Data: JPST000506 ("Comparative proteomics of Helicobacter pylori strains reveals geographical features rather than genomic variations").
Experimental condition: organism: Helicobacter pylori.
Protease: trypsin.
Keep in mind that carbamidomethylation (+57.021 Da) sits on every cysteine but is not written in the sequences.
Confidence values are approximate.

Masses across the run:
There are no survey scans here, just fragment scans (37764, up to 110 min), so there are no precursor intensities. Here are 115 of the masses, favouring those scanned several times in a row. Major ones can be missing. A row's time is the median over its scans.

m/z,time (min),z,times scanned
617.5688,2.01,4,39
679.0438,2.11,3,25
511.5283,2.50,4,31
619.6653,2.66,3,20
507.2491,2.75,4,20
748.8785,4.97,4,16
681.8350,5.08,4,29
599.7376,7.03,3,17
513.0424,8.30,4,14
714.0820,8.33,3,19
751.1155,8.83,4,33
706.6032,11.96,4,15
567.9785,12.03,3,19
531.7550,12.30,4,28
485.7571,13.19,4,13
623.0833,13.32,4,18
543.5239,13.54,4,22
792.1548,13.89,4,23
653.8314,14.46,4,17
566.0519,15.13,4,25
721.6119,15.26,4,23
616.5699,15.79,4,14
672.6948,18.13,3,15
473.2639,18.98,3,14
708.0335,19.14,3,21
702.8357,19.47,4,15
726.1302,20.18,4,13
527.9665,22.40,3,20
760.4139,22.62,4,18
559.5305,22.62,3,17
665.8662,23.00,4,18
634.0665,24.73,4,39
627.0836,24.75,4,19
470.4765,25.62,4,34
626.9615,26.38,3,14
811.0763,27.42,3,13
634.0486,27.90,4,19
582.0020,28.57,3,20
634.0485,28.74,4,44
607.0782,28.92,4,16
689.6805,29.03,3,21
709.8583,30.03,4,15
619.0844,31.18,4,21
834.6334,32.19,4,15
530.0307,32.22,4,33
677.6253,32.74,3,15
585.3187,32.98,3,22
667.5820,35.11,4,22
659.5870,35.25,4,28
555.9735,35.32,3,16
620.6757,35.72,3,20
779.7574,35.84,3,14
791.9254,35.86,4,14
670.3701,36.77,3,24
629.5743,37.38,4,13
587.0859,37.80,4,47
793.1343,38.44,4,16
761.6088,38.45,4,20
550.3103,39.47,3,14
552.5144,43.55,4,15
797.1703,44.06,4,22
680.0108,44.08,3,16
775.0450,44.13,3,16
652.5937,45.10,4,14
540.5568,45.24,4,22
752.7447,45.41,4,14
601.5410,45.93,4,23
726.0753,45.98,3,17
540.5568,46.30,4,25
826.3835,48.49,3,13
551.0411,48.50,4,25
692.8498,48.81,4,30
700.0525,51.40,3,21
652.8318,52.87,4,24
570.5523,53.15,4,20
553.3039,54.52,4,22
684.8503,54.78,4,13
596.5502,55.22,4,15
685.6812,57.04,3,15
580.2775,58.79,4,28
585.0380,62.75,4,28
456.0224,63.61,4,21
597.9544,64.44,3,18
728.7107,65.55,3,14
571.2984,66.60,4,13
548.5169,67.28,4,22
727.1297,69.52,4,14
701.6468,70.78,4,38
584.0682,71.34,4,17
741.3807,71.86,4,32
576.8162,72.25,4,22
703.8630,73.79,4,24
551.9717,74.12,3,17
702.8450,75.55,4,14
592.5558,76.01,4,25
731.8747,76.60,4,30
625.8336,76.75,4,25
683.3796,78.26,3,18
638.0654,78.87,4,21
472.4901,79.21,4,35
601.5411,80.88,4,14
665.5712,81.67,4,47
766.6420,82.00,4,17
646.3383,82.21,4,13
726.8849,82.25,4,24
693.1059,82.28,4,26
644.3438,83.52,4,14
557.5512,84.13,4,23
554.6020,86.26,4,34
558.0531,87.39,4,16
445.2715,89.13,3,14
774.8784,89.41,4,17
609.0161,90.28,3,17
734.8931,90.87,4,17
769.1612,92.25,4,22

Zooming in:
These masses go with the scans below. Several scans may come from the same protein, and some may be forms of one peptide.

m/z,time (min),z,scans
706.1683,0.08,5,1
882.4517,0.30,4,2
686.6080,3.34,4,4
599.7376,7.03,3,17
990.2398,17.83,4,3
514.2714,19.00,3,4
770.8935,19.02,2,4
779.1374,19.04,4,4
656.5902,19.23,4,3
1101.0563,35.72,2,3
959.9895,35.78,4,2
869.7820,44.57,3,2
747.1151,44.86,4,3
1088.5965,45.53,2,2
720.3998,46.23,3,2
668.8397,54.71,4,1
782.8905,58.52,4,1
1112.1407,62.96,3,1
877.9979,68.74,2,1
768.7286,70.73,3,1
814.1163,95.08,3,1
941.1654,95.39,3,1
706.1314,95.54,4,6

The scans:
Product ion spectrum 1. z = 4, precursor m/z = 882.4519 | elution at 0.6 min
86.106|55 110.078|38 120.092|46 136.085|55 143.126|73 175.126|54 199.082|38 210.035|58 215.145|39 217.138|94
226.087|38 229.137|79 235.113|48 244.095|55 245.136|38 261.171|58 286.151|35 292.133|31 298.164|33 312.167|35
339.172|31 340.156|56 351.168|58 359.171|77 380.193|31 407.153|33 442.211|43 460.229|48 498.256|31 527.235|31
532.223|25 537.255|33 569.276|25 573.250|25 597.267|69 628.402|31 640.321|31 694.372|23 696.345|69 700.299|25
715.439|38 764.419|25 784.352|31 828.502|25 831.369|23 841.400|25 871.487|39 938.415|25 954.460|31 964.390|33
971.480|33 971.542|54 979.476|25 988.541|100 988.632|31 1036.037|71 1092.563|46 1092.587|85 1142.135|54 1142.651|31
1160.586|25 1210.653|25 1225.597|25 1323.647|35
What each peak is: 628.402 = y6 | 715.439 = y7 | 988.541 = y9 | 1160.586 = y11 | 764.419 = y14^2+ | 871.487 = y16^2+ | 971.542 = y18^2+ | 1036.037 = y19^2+ | 1092.587 = y20^2+ | 1142.135 = y21^2+ | 1210.653 = y22^2+ | 841.400 = b15-NH3^2+ | 359.171 = int(PFN) | 407.153 = int(NEY) | 696.345 = int(PFNTHV)
Interpretation: GLNEYAPFNTHVLEISLTPNRGDCLSVLGIAR - fairly confident, 90%
Source protein: Phenylalanine--tRNA ligase beta subunit (pheT, A0AAE7P5K8)

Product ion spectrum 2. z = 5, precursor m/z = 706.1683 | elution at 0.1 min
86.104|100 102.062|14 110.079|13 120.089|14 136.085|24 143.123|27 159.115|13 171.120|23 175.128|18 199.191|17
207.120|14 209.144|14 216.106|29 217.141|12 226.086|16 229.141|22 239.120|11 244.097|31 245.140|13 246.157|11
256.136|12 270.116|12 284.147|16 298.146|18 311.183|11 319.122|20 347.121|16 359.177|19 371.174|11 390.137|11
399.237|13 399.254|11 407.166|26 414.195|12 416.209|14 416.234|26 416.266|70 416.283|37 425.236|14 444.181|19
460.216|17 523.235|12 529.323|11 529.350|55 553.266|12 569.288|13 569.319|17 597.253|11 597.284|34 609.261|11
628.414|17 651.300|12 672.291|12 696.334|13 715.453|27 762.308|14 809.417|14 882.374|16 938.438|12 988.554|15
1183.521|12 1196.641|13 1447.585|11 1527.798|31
The same neutral mass as scan 1, at another charge and at about the same time. The peaks in common include that scan's y6, y7 and y9.
What each peak is: 246.157 = y2 | 416.266 = y4 | 529.350 = y5 | 628.414 = y6 | 715.453 = y7 | 988.554 = y9 | 1527.798 = y14 | 414.195 = b4 | 399.237 = y4-NH3
Interpretation: GLNEYAPFNTHVLEISLTPNRGDCLSVLGIAR - fairly confident, 90%
Source protein: Phenylalanine--tRNA ligase beta subunit (pheT, A0AAE7P5K8)

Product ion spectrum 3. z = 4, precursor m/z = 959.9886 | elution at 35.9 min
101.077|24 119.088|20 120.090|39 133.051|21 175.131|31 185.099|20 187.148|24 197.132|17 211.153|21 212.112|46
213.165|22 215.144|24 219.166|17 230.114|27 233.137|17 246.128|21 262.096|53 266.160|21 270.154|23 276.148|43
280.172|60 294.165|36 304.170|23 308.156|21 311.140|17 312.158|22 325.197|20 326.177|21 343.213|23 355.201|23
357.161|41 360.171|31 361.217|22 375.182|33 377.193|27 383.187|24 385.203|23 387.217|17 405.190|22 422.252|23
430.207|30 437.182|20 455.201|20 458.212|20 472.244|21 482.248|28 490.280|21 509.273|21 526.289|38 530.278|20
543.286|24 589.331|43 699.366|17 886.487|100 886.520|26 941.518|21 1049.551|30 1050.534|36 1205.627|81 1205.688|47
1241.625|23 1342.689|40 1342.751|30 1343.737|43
What each peak is: 361.217 = y3 | 589.331 = y5 | 886.487 = y8 | 1049.551 = y9 | 1205.627 = y11 | 1342.689 = y12 | 343.213 = y3-H2O | 472.244 = y4-H2O | 430.207 = b4-H2O | 543.286 = b5-H2O | 699.366 = b7-H2O
Interpretation: AFQTLGVFGTSVITCITAQNTQGVHGVYPLSVESVR - tentative, 60%
Source protein: hydroxymethylpyrimidine kinase (thiD, A0A7K1P0S0), if the peptide is right

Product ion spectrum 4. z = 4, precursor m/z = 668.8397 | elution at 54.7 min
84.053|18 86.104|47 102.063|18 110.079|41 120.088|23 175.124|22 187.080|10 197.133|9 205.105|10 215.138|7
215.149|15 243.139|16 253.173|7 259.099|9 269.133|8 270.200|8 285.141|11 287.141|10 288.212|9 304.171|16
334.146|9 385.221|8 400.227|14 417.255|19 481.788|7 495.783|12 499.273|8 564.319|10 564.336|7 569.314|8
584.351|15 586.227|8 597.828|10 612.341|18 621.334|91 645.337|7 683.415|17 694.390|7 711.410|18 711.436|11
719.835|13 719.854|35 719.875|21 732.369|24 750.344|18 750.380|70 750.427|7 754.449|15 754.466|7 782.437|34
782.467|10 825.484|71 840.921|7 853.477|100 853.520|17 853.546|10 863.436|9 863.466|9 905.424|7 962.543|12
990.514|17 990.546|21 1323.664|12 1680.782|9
What each peak is: 564.319 = y4 | 621.334 = y5 | 750.380 = y6 | 863.466 = y7 | 385.221 = b3 | 612.341 = b5 | 711.410 = b6 | 782.467 = b7 | 853.477 = b8 | 990.546 = b9 | 495.783 = b9^2+ | 569.314 = b10^2+ | 597.828 = b11^2+ | 1323.664 = b12 | 719.854 = b13^2+ | 840.921 = b15^2+ | 287.141 = y2-NH3 | 400.227 = y3-NH3 | 732.369 = y6-H2O | 694.390 = b6-NH3 | 584.351 = a5
Interpretation: IRDNIVAAHFGEDLEEIEGFLER - confident, 99%
Source protein: Putative phosphate permease HP_1491 (HP_1491, O26024) (or a close relative)

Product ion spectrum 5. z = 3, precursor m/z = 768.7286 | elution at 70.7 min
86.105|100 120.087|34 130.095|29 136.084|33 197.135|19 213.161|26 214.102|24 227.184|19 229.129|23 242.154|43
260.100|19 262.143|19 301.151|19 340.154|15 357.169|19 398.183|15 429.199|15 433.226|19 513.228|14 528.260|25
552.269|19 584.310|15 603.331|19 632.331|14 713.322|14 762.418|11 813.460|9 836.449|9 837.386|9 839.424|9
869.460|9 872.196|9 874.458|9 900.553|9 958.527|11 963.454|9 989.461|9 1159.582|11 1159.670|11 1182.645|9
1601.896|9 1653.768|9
What each peak is: 262.143 = y2 | 603.331 = y5 | 900.553 = y8 | 242.154 = b2
Interpretation: IQLDM[Oxidation]VSWGVGSDLLADIIDK - fairly confident, 90%
Source protein: Hop family outer membrane protein HopE (hopE, A0A0L6D671)

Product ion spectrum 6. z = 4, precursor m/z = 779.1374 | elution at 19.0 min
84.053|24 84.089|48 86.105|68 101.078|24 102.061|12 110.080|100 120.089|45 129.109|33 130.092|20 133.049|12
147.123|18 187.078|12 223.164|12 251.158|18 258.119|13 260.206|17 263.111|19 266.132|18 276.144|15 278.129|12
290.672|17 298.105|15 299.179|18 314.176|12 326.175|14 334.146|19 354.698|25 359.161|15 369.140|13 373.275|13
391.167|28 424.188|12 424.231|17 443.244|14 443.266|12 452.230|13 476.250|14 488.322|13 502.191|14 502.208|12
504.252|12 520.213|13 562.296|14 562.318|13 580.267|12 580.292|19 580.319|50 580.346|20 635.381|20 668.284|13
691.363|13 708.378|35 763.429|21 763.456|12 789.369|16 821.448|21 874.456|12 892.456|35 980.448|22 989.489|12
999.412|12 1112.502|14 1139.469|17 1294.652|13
What each peak is: 373.275 = y3 | 635.381 = y5 | 763.429 = y7 | 1294.652 = y12 | 443.266 = b5 | 580.319 = b6 | 708.378 = b7 | 354.698 = b7^2+ | 821.448 = b8 | 789.369 = b15^2+ | 989.489 = b19^2+ | 874.456 = y8-H2O | 562.318 = b6-H2O | 691.363 = b7-NH3
Interpretation: KGVSAHQITTGEACHLEASMIEGAFDLLK - fairly confident, 90%
Source protein: Hydrogenase/urease maturation factor HypB (hypB, Q9ZKU8)

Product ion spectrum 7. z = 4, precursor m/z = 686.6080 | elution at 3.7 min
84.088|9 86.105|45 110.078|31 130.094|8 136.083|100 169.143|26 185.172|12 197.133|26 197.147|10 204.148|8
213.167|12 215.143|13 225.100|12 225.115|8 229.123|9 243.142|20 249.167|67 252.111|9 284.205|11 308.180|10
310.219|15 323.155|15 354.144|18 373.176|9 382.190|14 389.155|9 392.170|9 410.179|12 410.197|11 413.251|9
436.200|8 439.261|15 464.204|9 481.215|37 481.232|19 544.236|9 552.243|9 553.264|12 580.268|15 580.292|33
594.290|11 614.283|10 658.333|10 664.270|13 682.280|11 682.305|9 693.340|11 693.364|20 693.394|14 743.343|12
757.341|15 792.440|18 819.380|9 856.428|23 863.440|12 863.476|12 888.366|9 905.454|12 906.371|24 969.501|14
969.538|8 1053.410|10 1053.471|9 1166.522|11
What each peak is: 553.264 = y4 | 682.305 = y5 | 410.179 = y6^2+ | 1053.471 = y8 | 856.428 = b8 | 969.501 = b9 | 373.176 = y3-NH3
Interpretation: YISANHAVLVAPVLELFSHEYNEK - fairly confident, 90%
Source protein: Arginine decarboxylase (B0X69_01055, A0A1Q2SC90)

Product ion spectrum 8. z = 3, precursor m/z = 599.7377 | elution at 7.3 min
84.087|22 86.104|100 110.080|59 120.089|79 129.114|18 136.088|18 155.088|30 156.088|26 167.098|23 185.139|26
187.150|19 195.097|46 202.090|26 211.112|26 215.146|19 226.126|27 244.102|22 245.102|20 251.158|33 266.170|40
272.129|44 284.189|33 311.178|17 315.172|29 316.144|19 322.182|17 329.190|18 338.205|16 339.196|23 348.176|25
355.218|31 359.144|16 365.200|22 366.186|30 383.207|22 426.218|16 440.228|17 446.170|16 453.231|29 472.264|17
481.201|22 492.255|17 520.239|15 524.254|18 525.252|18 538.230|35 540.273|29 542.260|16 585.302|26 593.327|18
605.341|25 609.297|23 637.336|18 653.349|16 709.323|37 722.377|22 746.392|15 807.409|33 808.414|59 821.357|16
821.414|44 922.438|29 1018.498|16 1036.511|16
What each peak is: -
Interpretation: no confident match

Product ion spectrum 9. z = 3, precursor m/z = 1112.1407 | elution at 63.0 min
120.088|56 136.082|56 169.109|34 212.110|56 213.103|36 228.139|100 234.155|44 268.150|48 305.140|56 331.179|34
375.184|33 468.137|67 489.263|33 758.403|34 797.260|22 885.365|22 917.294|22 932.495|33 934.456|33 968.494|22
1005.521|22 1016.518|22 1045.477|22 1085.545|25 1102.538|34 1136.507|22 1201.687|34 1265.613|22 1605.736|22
What each peak is: -
Interpretation: none found

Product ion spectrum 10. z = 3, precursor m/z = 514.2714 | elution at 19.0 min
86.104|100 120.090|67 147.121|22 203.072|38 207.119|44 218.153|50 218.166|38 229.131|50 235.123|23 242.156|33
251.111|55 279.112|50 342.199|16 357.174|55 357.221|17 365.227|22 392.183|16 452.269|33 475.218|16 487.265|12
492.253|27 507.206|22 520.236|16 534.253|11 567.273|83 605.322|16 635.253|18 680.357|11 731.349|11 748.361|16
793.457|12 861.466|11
What each peak is: 218.153 = y2 | 567.273 = y5 | 680.357 = y6 | 793.457 = y7 | 357.174 = b3 | 520.236 = b4 | 748.361 = b6 | 342.199 = int(IDL) | 507.206 = int(DYID)
Interpretation: LQDYIDLLDSFAK - confident, 99%
Source protein: a variant or close relative of Flagellar hook-associated protein 1 (B0X41_06555, A0AB36KAS1)

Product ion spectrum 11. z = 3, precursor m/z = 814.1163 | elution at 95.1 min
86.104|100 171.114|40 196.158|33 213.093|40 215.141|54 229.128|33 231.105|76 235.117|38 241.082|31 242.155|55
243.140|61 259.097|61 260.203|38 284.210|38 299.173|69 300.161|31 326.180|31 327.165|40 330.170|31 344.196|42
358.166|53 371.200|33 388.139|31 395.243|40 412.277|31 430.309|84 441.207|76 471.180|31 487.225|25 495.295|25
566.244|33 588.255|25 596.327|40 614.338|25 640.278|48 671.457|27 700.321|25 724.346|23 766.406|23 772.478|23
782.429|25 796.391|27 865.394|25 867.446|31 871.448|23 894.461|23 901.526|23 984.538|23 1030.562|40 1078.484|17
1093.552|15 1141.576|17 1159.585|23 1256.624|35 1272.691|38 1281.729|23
What each peak is: 430.309 = y4 | 671.457 = y6 | 772.478 = y7 | 901.526 = y8 | 1030.562 = y9 | 1272.691 = y11 | 358.166 = b3 | 984.538 = b9 | 1281.729 = b12 | 215.141 = a2 | 330.170 = a3 | 299.173 = int(IQG)
Interpretation: LEDITEILGLAIEEETIQGILK - fairly confident, 90%
Source protein: a variant or close relative of Phenylalanine--tRNA ligase beta subunit (pheT, A0AAE7P5K8)

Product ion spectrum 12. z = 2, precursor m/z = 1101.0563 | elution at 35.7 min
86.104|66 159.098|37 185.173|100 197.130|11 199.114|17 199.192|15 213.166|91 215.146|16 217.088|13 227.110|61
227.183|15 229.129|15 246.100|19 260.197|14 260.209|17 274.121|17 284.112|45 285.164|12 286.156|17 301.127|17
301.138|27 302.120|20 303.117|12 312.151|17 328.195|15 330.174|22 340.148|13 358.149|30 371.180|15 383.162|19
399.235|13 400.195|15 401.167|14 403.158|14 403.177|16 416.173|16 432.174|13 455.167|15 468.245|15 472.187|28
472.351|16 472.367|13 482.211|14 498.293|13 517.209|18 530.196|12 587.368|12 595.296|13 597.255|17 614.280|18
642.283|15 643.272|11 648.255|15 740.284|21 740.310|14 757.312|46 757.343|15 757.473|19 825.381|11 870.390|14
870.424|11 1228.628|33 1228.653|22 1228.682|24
What each peak is: 260.197 = y2 | 472.351 = y4 | 587.368 = y5 | 757.473 = y7 | 1228.653 = y11
Interpretation: VLITDWNMPEMNGLDLVIK - fairly confident, 90%
Source protein: Response regulator (F7218_01385, A0A0J8HCK5)

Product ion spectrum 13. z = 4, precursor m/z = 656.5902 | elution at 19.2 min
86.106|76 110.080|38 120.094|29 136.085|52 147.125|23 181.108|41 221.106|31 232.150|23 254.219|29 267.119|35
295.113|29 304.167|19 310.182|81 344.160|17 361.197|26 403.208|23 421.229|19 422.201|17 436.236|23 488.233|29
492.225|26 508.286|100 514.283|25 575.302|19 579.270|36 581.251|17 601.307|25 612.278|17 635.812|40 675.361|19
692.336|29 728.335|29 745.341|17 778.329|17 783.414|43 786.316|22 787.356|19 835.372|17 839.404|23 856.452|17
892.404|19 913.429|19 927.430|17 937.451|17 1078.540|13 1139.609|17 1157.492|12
What each peak is: 310.182 = y2 | 508.286 = y4 | 675.361 = b6 | 835.372 = b7 | 635.812 = b11^2+ | 692.336 = b12^2+ | 839.404 = y7-NH3 | 783.414 = b14-H2O^2+ | 436.236 = int(LGHQ)
Interpretation: IPM[Oxidation]FGICLGHQLLSIAQGYPTYK - tentative, 60%
Source protein: Carbamoyl phosphate synthase small chain (carA, A0ABD7CDD1), if the peptide is right

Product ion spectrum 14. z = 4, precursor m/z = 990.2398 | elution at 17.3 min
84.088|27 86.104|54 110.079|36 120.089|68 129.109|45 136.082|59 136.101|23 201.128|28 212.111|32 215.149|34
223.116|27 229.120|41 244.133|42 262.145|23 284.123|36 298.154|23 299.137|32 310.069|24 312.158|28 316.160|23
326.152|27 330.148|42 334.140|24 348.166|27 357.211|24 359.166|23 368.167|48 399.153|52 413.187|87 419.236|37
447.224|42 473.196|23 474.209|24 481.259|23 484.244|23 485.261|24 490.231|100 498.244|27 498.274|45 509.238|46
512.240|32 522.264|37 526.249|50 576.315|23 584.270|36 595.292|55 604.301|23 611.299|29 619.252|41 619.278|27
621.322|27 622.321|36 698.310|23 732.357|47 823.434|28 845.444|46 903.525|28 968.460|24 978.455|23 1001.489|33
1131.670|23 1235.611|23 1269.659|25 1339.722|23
What each peak is: 262.145 = y2 | 490.231 = y4 | 619.278 = y5 | 732.357 = y6 | 845.444 = y7 | 1235.611 = y11 | 299.137 = b3 | 413.187 = b4 | 823.434 = b8 | 244.133 = y2-H2O | 359.166 = y3-NH3 | 473.196 = y4-NH3 | 509.238 = b5-NH3 | 622.321 = b6-NH3 | 447.224 = int(PSYV)
Interpretation: SPNNIIPSYVITNGYKPVADLDSYTFSGVLLENNDK - tentative, 60%
Source protein: a variant or close relative of Membrane protein insertase YidC (yidC, O25989), if the peptide is right

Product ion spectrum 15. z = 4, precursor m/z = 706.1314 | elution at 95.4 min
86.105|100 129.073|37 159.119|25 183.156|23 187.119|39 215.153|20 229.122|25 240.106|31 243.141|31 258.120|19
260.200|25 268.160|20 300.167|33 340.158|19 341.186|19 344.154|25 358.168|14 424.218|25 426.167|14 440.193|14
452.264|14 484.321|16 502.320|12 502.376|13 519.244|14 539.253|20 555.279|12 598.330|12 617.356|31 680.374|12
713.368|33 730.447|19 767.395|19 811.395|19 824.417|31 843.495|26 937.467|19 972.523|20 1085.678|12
What each peak is: 260.200 = y2 | 502.320 = y4 | 617.356 = y5 | 730.447 = y6 | 767.395 = b7 | 824.417 = b8 | 484.321 = y4-H2O | 424.218 = b4-H2O | 539.253 = b5-H2O
Interpretation: EQIADPLGISVEDAAAGVIELLDLELK - tentative, 60%
Source protein: Hydantoinase/oxoprolinase family protein (RGC53_06750, A0AAW8XF78), if the peptide is right

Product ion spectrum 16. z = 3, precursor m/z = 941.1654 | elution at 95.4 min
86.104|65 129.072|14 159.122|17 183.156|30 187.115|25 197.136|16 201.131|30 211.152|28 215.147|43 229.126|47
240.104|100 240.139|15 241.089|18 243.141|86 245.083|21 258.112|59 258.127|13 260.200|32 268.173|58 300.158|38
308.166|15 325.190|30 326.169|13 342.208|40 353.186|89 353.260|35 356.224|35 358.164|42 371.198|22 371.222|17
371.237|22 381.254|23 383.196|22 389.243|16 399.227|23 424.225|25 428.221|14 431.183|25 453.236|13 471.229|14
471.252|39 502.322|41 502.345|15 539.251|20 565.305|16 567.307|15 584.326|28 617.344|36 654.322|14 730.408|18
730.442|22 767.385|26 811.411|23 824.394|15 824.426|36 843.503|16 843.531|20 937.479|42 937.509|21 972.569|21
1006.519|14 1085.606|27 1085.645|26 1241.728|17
What each peak is: 260.200 = y2 | 389.243 = y3 | 502.322 = y4 | 617.344 = y5 | 730.442 = y6 | 843.531 = y7 | 972.569 = y8 | 1085.645 = y9 | 1241.728 = y11 | 258.112 = b2 | 371.198 = b3 | 654.322 = b6 | 767.385 = b7 | 824.426 = b8 | 937.509 = b9 | 371.237 = y3-H2O | 240.104 = b2-H2O | 241.089 = b2-NH3 | 353.186 = b3-H2O | 424.225 = b4-H2O | 539.251 = b5-H2O | 1006.519 = b10-H2O | 300.158 = int(IAD) | 342.208 = int(VIE) | 356.224 = int(IEL) | 358.164 = int(DLE) | 381.254 = int(PLGI) | 383.196 = int(DPLG) | 399.227 = int(GVIE) | 428.221 = int(QIAD) | 431.183 = int(SVED) | 471.252 = int(ELLD)
Interpretation: EQIADPLGISVEDAAAGVIELLDLELK - confident, 99%
Source protein: Hydantoinase/oxoprolinase family protein (RGC53_06750, A0AAW8XF78)

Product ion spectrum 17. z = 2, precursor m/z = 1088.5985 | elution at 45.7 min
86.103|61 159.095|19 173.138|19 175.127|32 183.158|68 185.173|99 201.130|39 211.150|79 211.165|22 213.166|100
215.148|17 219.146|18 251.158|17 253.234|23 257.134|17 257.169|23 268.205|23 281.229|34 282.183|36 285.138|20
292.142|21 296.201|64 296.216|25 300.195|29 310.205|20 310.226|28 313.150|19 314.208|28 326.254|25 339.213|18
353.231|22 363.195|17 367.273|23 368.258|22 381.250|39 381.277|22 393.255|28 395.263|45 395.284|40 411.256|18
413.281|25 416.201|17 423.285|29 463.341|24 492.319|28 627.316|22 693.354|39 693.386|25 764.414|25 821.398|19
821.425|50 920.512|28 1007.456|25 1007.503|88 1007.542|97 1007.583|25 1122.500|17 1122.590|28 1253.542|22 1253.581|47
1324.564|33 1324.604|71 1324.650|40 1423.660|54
What each peak is: 693.386 = y7 | 764.414 = y8 | 821.425 = y9 | 920.512 = y10 | 1007.542 = y11 | 1122.590 = y12 | 213.166 = b2 | 413.281 = b4 | 395.263 = b4-H2O
Interpretation: LVLSLPLVAM[Oxidation]DSVGAGAGSFVR as its M+1 isotope - tentative, 55%
Source protein: Hydantoinase/oxoprolinase family protein (RGC53_06750, A0AAW8XF78), if the peptide is right

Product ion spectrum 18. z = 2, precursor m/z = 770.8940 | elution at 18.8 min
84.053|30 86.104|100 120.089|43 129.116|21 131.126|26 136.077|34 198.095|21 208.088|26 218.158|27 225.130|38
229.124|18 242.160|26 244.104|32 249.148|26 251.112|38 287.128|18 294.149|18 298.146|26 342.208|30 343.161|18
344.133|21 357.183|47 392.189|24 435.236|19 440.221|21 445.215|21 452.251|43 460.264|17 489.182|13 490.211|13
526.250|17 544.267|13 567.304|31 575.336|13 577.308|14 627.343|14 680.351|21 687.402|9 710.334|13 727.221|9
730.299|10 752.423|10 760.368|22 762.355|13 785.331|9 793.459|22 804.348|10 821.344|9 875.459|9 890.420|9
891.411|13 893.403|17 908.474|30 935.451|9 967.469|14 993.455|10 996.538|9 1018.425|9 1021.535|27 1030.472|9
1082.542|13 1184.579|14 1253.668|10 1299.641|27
The same neutral mass as scan 10, at another charge and at about the same time. Shared peaks include scan 10's b3, y6 and y7.
What each peak is: 452.251 = y4 | 680.351 = y6 | 793.459 = y7 | 908.474 = y8 | 1299.641 = y11 | 357.183 = b3 | 136.077 = imm Y
Interpretation: LQDYIDLLDSFAK - confident, 99%
Source protein: a variant or close relative of Flagellar hook-associated protein 1 (B0X41_06555, A0AB36KAS1)

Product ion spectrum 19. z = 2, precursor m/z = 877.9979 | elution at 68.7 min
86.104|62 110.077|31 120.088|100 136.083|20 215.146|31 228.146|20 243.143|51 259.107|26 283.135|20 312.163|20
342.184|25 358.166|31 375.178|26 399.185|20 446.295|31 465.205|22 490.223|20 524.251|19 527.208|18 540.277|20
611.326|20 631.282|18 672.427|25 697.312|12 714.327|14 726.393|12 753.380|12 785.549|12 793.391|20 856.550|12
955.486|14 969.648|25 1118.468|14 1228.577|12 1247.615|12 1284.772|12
What each peak is: 672.427 = y6 | 856.550 = y8 | 969.648 = y9 | 1284.772 = y12 | 358.166 = b3 | 540.277 = b5-H2O
Interpretation: LEDLSNNIAILIGTLR - fairly confident, 90%
Source protein: a variant or close relative of Apolipoprotein N-acyltransferase (lnt, O24982)

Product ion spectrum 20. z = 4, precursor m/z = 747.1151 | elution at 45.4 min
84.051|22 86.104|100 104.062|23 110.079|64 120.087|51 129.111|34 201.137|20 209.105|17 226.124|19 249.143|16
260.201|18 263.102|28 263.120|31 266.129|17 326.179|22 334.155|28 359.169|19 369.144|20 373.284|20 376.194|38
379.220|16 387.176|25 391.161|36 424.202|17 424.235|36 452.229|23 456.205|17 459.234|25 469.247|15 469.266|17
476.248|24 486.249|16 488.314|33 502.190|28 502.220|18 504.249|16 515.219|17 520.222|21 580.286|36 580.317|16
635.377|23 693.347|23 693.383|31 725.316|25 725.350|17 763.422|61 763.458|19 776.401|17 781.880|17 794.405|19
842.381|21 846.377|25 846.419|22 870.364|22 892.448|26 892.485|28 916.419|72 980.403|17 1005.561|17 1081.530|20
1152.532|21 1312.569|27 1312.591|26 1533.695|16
Relative to scan 6, the neutral mass is about 128.09 Da lighter. Shared peaks include scan 6's y3, y5 and y7. Shifted by that mass: that scan's b6 to 452.229 (b5 here), b7 to 580.286 (b6 here).
What each peak is: 260.201 = y2 | 373.284 = y3 | 488.314 = y4 | 635.377 = y5 | 763.422 = y7 | 892.485 = y8 | 1005.561 = y9 | 452.229 = b5 | 580.286 = b6 | 794.405 = b8 | 1081.530 = b11 | 1312.591 = b13 | 781.880 = b15^2+ | 846.377 = b16^2+ | 776.401 = b8-H2O | 916.419 = b18-H2O^2+ | 391.161 = int(GAFD)
Interpretation: GVSAHQITTGEACHLEASMIEGAFDLLK - confident, 99%
Source protein: Hydrogenase/urease maturation factor HypB (hypB, Q9ZKU8)

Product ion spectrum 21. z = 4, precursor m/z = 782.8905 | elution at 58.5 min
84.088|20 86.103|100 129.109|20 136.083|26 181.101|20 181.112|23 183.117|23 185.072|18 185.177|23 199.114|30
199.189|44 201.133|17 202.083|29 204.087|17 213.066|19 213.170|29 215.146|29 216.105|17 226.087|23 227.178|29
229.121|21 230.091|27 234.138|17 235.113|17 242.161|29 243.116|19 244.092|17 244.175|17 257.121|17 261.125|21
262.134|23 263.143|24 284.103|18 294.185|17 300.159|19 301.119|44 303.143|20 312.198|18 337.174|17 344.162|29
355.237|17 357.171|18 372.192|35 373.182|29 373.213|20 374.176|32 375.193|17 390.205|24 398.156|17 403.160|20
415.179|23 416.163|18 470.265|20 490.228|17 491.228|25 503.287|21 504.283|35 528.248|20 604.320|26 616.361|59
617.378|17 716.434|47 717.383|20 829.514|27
What each peak is: -
Interpretation: no reliable match

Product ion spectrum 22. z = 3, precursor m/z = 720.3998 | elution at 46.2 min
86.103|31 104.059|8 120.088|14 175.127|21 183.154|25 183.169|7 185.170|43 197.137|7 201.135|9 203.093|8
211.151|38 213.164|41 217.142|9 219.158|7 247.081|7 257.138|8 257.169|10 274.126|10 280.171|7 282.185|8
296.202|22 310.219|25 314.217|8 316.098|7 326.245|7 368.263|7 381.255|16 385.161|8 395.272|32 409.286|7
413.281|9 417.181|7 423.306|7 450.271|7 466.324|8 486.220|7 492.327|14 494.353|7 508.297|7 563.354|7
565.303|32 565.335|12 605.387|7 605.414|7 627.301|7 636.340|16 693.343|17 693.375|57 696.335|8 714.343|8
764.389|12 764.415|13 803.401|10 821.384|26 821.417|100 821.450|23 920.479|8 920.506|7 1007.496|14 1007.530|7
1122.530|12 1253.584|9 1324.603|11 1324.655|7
What each peak is: 508.297 = y4 | 565.303 = y5 | 636.340 = y6 | 693.375 = y7 | 764.415 = y8 | 821.417 = y9 | 920.506 = y10 | 1007.530 = y11 | 1253.584 = y13 | 627.301 = y13^2+ | 1324.655 = y14 | 326.245 = b3 | 413.281 = b4 | 803.401 = y9-H2O | 395.272 = b4-H2O | 605.414 = b6-H2O | 417.181 = int(VAMD)
Interpretation: LVLSLPLVAMDSVGAGAGSFVR - confident, 99%
Source protein: Hydantoinase/oxoprolinase family protein (RGC53_06750, A0AAW8XF78)

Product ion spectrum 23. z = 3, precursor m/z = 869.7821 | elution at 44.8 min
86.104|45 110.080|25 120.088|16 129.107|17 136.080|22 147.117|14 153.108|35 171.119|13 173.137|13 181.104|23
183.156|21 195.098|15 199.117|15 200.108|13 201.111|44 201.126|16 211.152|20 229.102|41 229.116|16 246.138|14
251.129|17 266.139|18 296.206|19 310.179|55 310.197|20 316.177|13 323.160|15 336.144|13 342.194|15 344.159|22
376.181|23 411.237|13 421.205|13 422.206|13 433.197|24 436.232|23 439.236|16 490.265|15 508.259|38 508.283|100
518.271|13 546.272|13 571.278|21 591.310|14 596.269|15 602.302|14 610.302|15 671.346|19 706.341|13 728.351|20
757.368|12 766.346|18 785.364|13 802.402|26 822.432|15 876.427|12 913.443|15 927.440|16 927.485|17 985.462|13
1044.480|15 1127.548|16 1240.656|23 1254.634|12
What each peak is: 310.179 = y2 | 508.283 = y4 | 671.346 = y5 | 728.351 = y6 | 927.440 = y8 | 1240.656 = y11 | 546.272 = b5 | 1254.634 = b11 | 490.265 = y4-H2O | 436.232 = int(LGHQ)
Interpretation: IPMFGICLGHQLLSIAQGYPTYK - fairly confident, 90%
Source protein: Carbamoyl phosphate synthase small chain (carA, A0ABD7CDD1)

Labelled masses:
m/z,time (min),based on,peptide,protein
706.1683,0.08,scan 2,GLNEYAPFNTHVLEISLTPNRGDCLSVLGIAR,pheT
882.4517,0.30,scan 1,GLNEYAPFNTHVLEISLTPNRGDCLSVLGIAR,pheT
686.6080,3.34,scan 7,YISANHAVLVAPVLELFSHEYNEK,Arginine decarboxylase (A0A1Q2SC90)
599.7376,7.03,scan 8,not assigned,-
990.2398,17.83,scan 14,SPNNIIPSYVITNGYKPVADLDSYTFSGVLLENNDK (uncertain),"a variant or close relative of yidC, if the peptide is right"
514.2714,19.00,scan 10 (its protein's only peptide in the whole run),LQDYIDLLDSFAK,a variant or close relative of Flagellar hook-associated protein 1 (A0AB36KAS1) (rests on one peptide)
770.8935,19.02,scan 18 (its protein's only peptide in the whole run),LQDYIDLLDSFAK,a variant or close relative of Flagellar hook-associated protein 1 (A0AB36KAS1) (rests on one peptide)
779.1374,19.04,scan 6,KGVSAHQITTGEACHLEASMIEGAFDLLK,hypB
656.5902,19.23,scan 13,IPM[Oxidation]FGICLGHQLLSIAQGYPTYK (uncertain),"carA, if the peptide is right"
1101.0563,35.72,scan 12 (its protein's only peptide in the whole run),VLITDWNMPEMNGLDLVIK,Response regulator (A0A0J8HCK5) (rests on one peptide)
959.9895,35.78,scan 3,AFQTLGVFGTSVITCITAQNTQGVHGVYPLSVESVR (uncertain),"thiD, if the peptide is right"
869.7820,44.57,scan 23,IPMFGICLGHQLLSIAQGYPTYK,carA
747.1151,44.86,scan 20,GVSAHQITTGEACHLEASMIEGAFDLLK,hypB
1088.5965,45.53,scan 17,LVLSLPLVAM[Oxidation]DSVGAGAGSFVR as its M+1 isotope (uncertain),"Hydantoinase/oxoprolinase family protein (A0AAW8XF78), if the peptide is right"
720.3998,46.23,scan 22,LVLSLPLVAMDSVGAGAGSFVR,Hydantoinase/oxoprolinase family protein (A0AAW8XF78)
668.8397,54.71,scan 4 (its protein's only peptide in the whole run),IRDNIVAAHFGEDLEEIEGFLER,HP_1491 (or a close relative) (rests on one peptide)
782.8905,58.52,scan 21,not assigned,-
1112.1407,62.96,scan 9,not assigned,-
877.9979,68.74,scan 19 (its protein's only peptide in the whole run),LEDLSNNIAILIGTLR,a variant or close relative of lnt (rests on one peptide)
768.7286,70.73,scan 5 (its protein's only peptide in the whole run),IQLDM[Oxidation]VSWGVGSDLLADIIDK,hopE (rests on one peptide)
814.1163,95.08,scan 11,LEDITEILGLAIEEETIQGILK,a variant or close relative of pheT
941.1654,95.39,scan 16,EQIADPLGISVEDAAAGVIELLDLELK,Hydantoinase/oxoprolinase family protein (A0AAW8XF78)
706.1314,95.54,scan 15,EQIADPLGISVEDAAAGVIELLDLELK (uncertain),"Hydantoinase/oxoprolinase family protein (A0AAW8XF78), if the peptide is right"

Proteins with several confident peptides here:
- Scans 1, 2 and 11: 2 peptides of Phenylalanine--tRNA ligase beta subunit (pheT, A0AAE7P5K8) or of its close relatives.
- Scans 6 and 20: 2 peptides of Hydrogenase/urease maturation factor HypB (hypB, Q9ZKU8). These scans cover residues 93-121 of its 242 residues.
- Scans 16 and 22: 2 peptides of Hydantoinase/oxoprolinase family protein (RGC53_06750, A0AAW8XF78). These scans cover residues 331-352 and 418-444 of its 713 residues. Scans 15 and 17 may belong here too.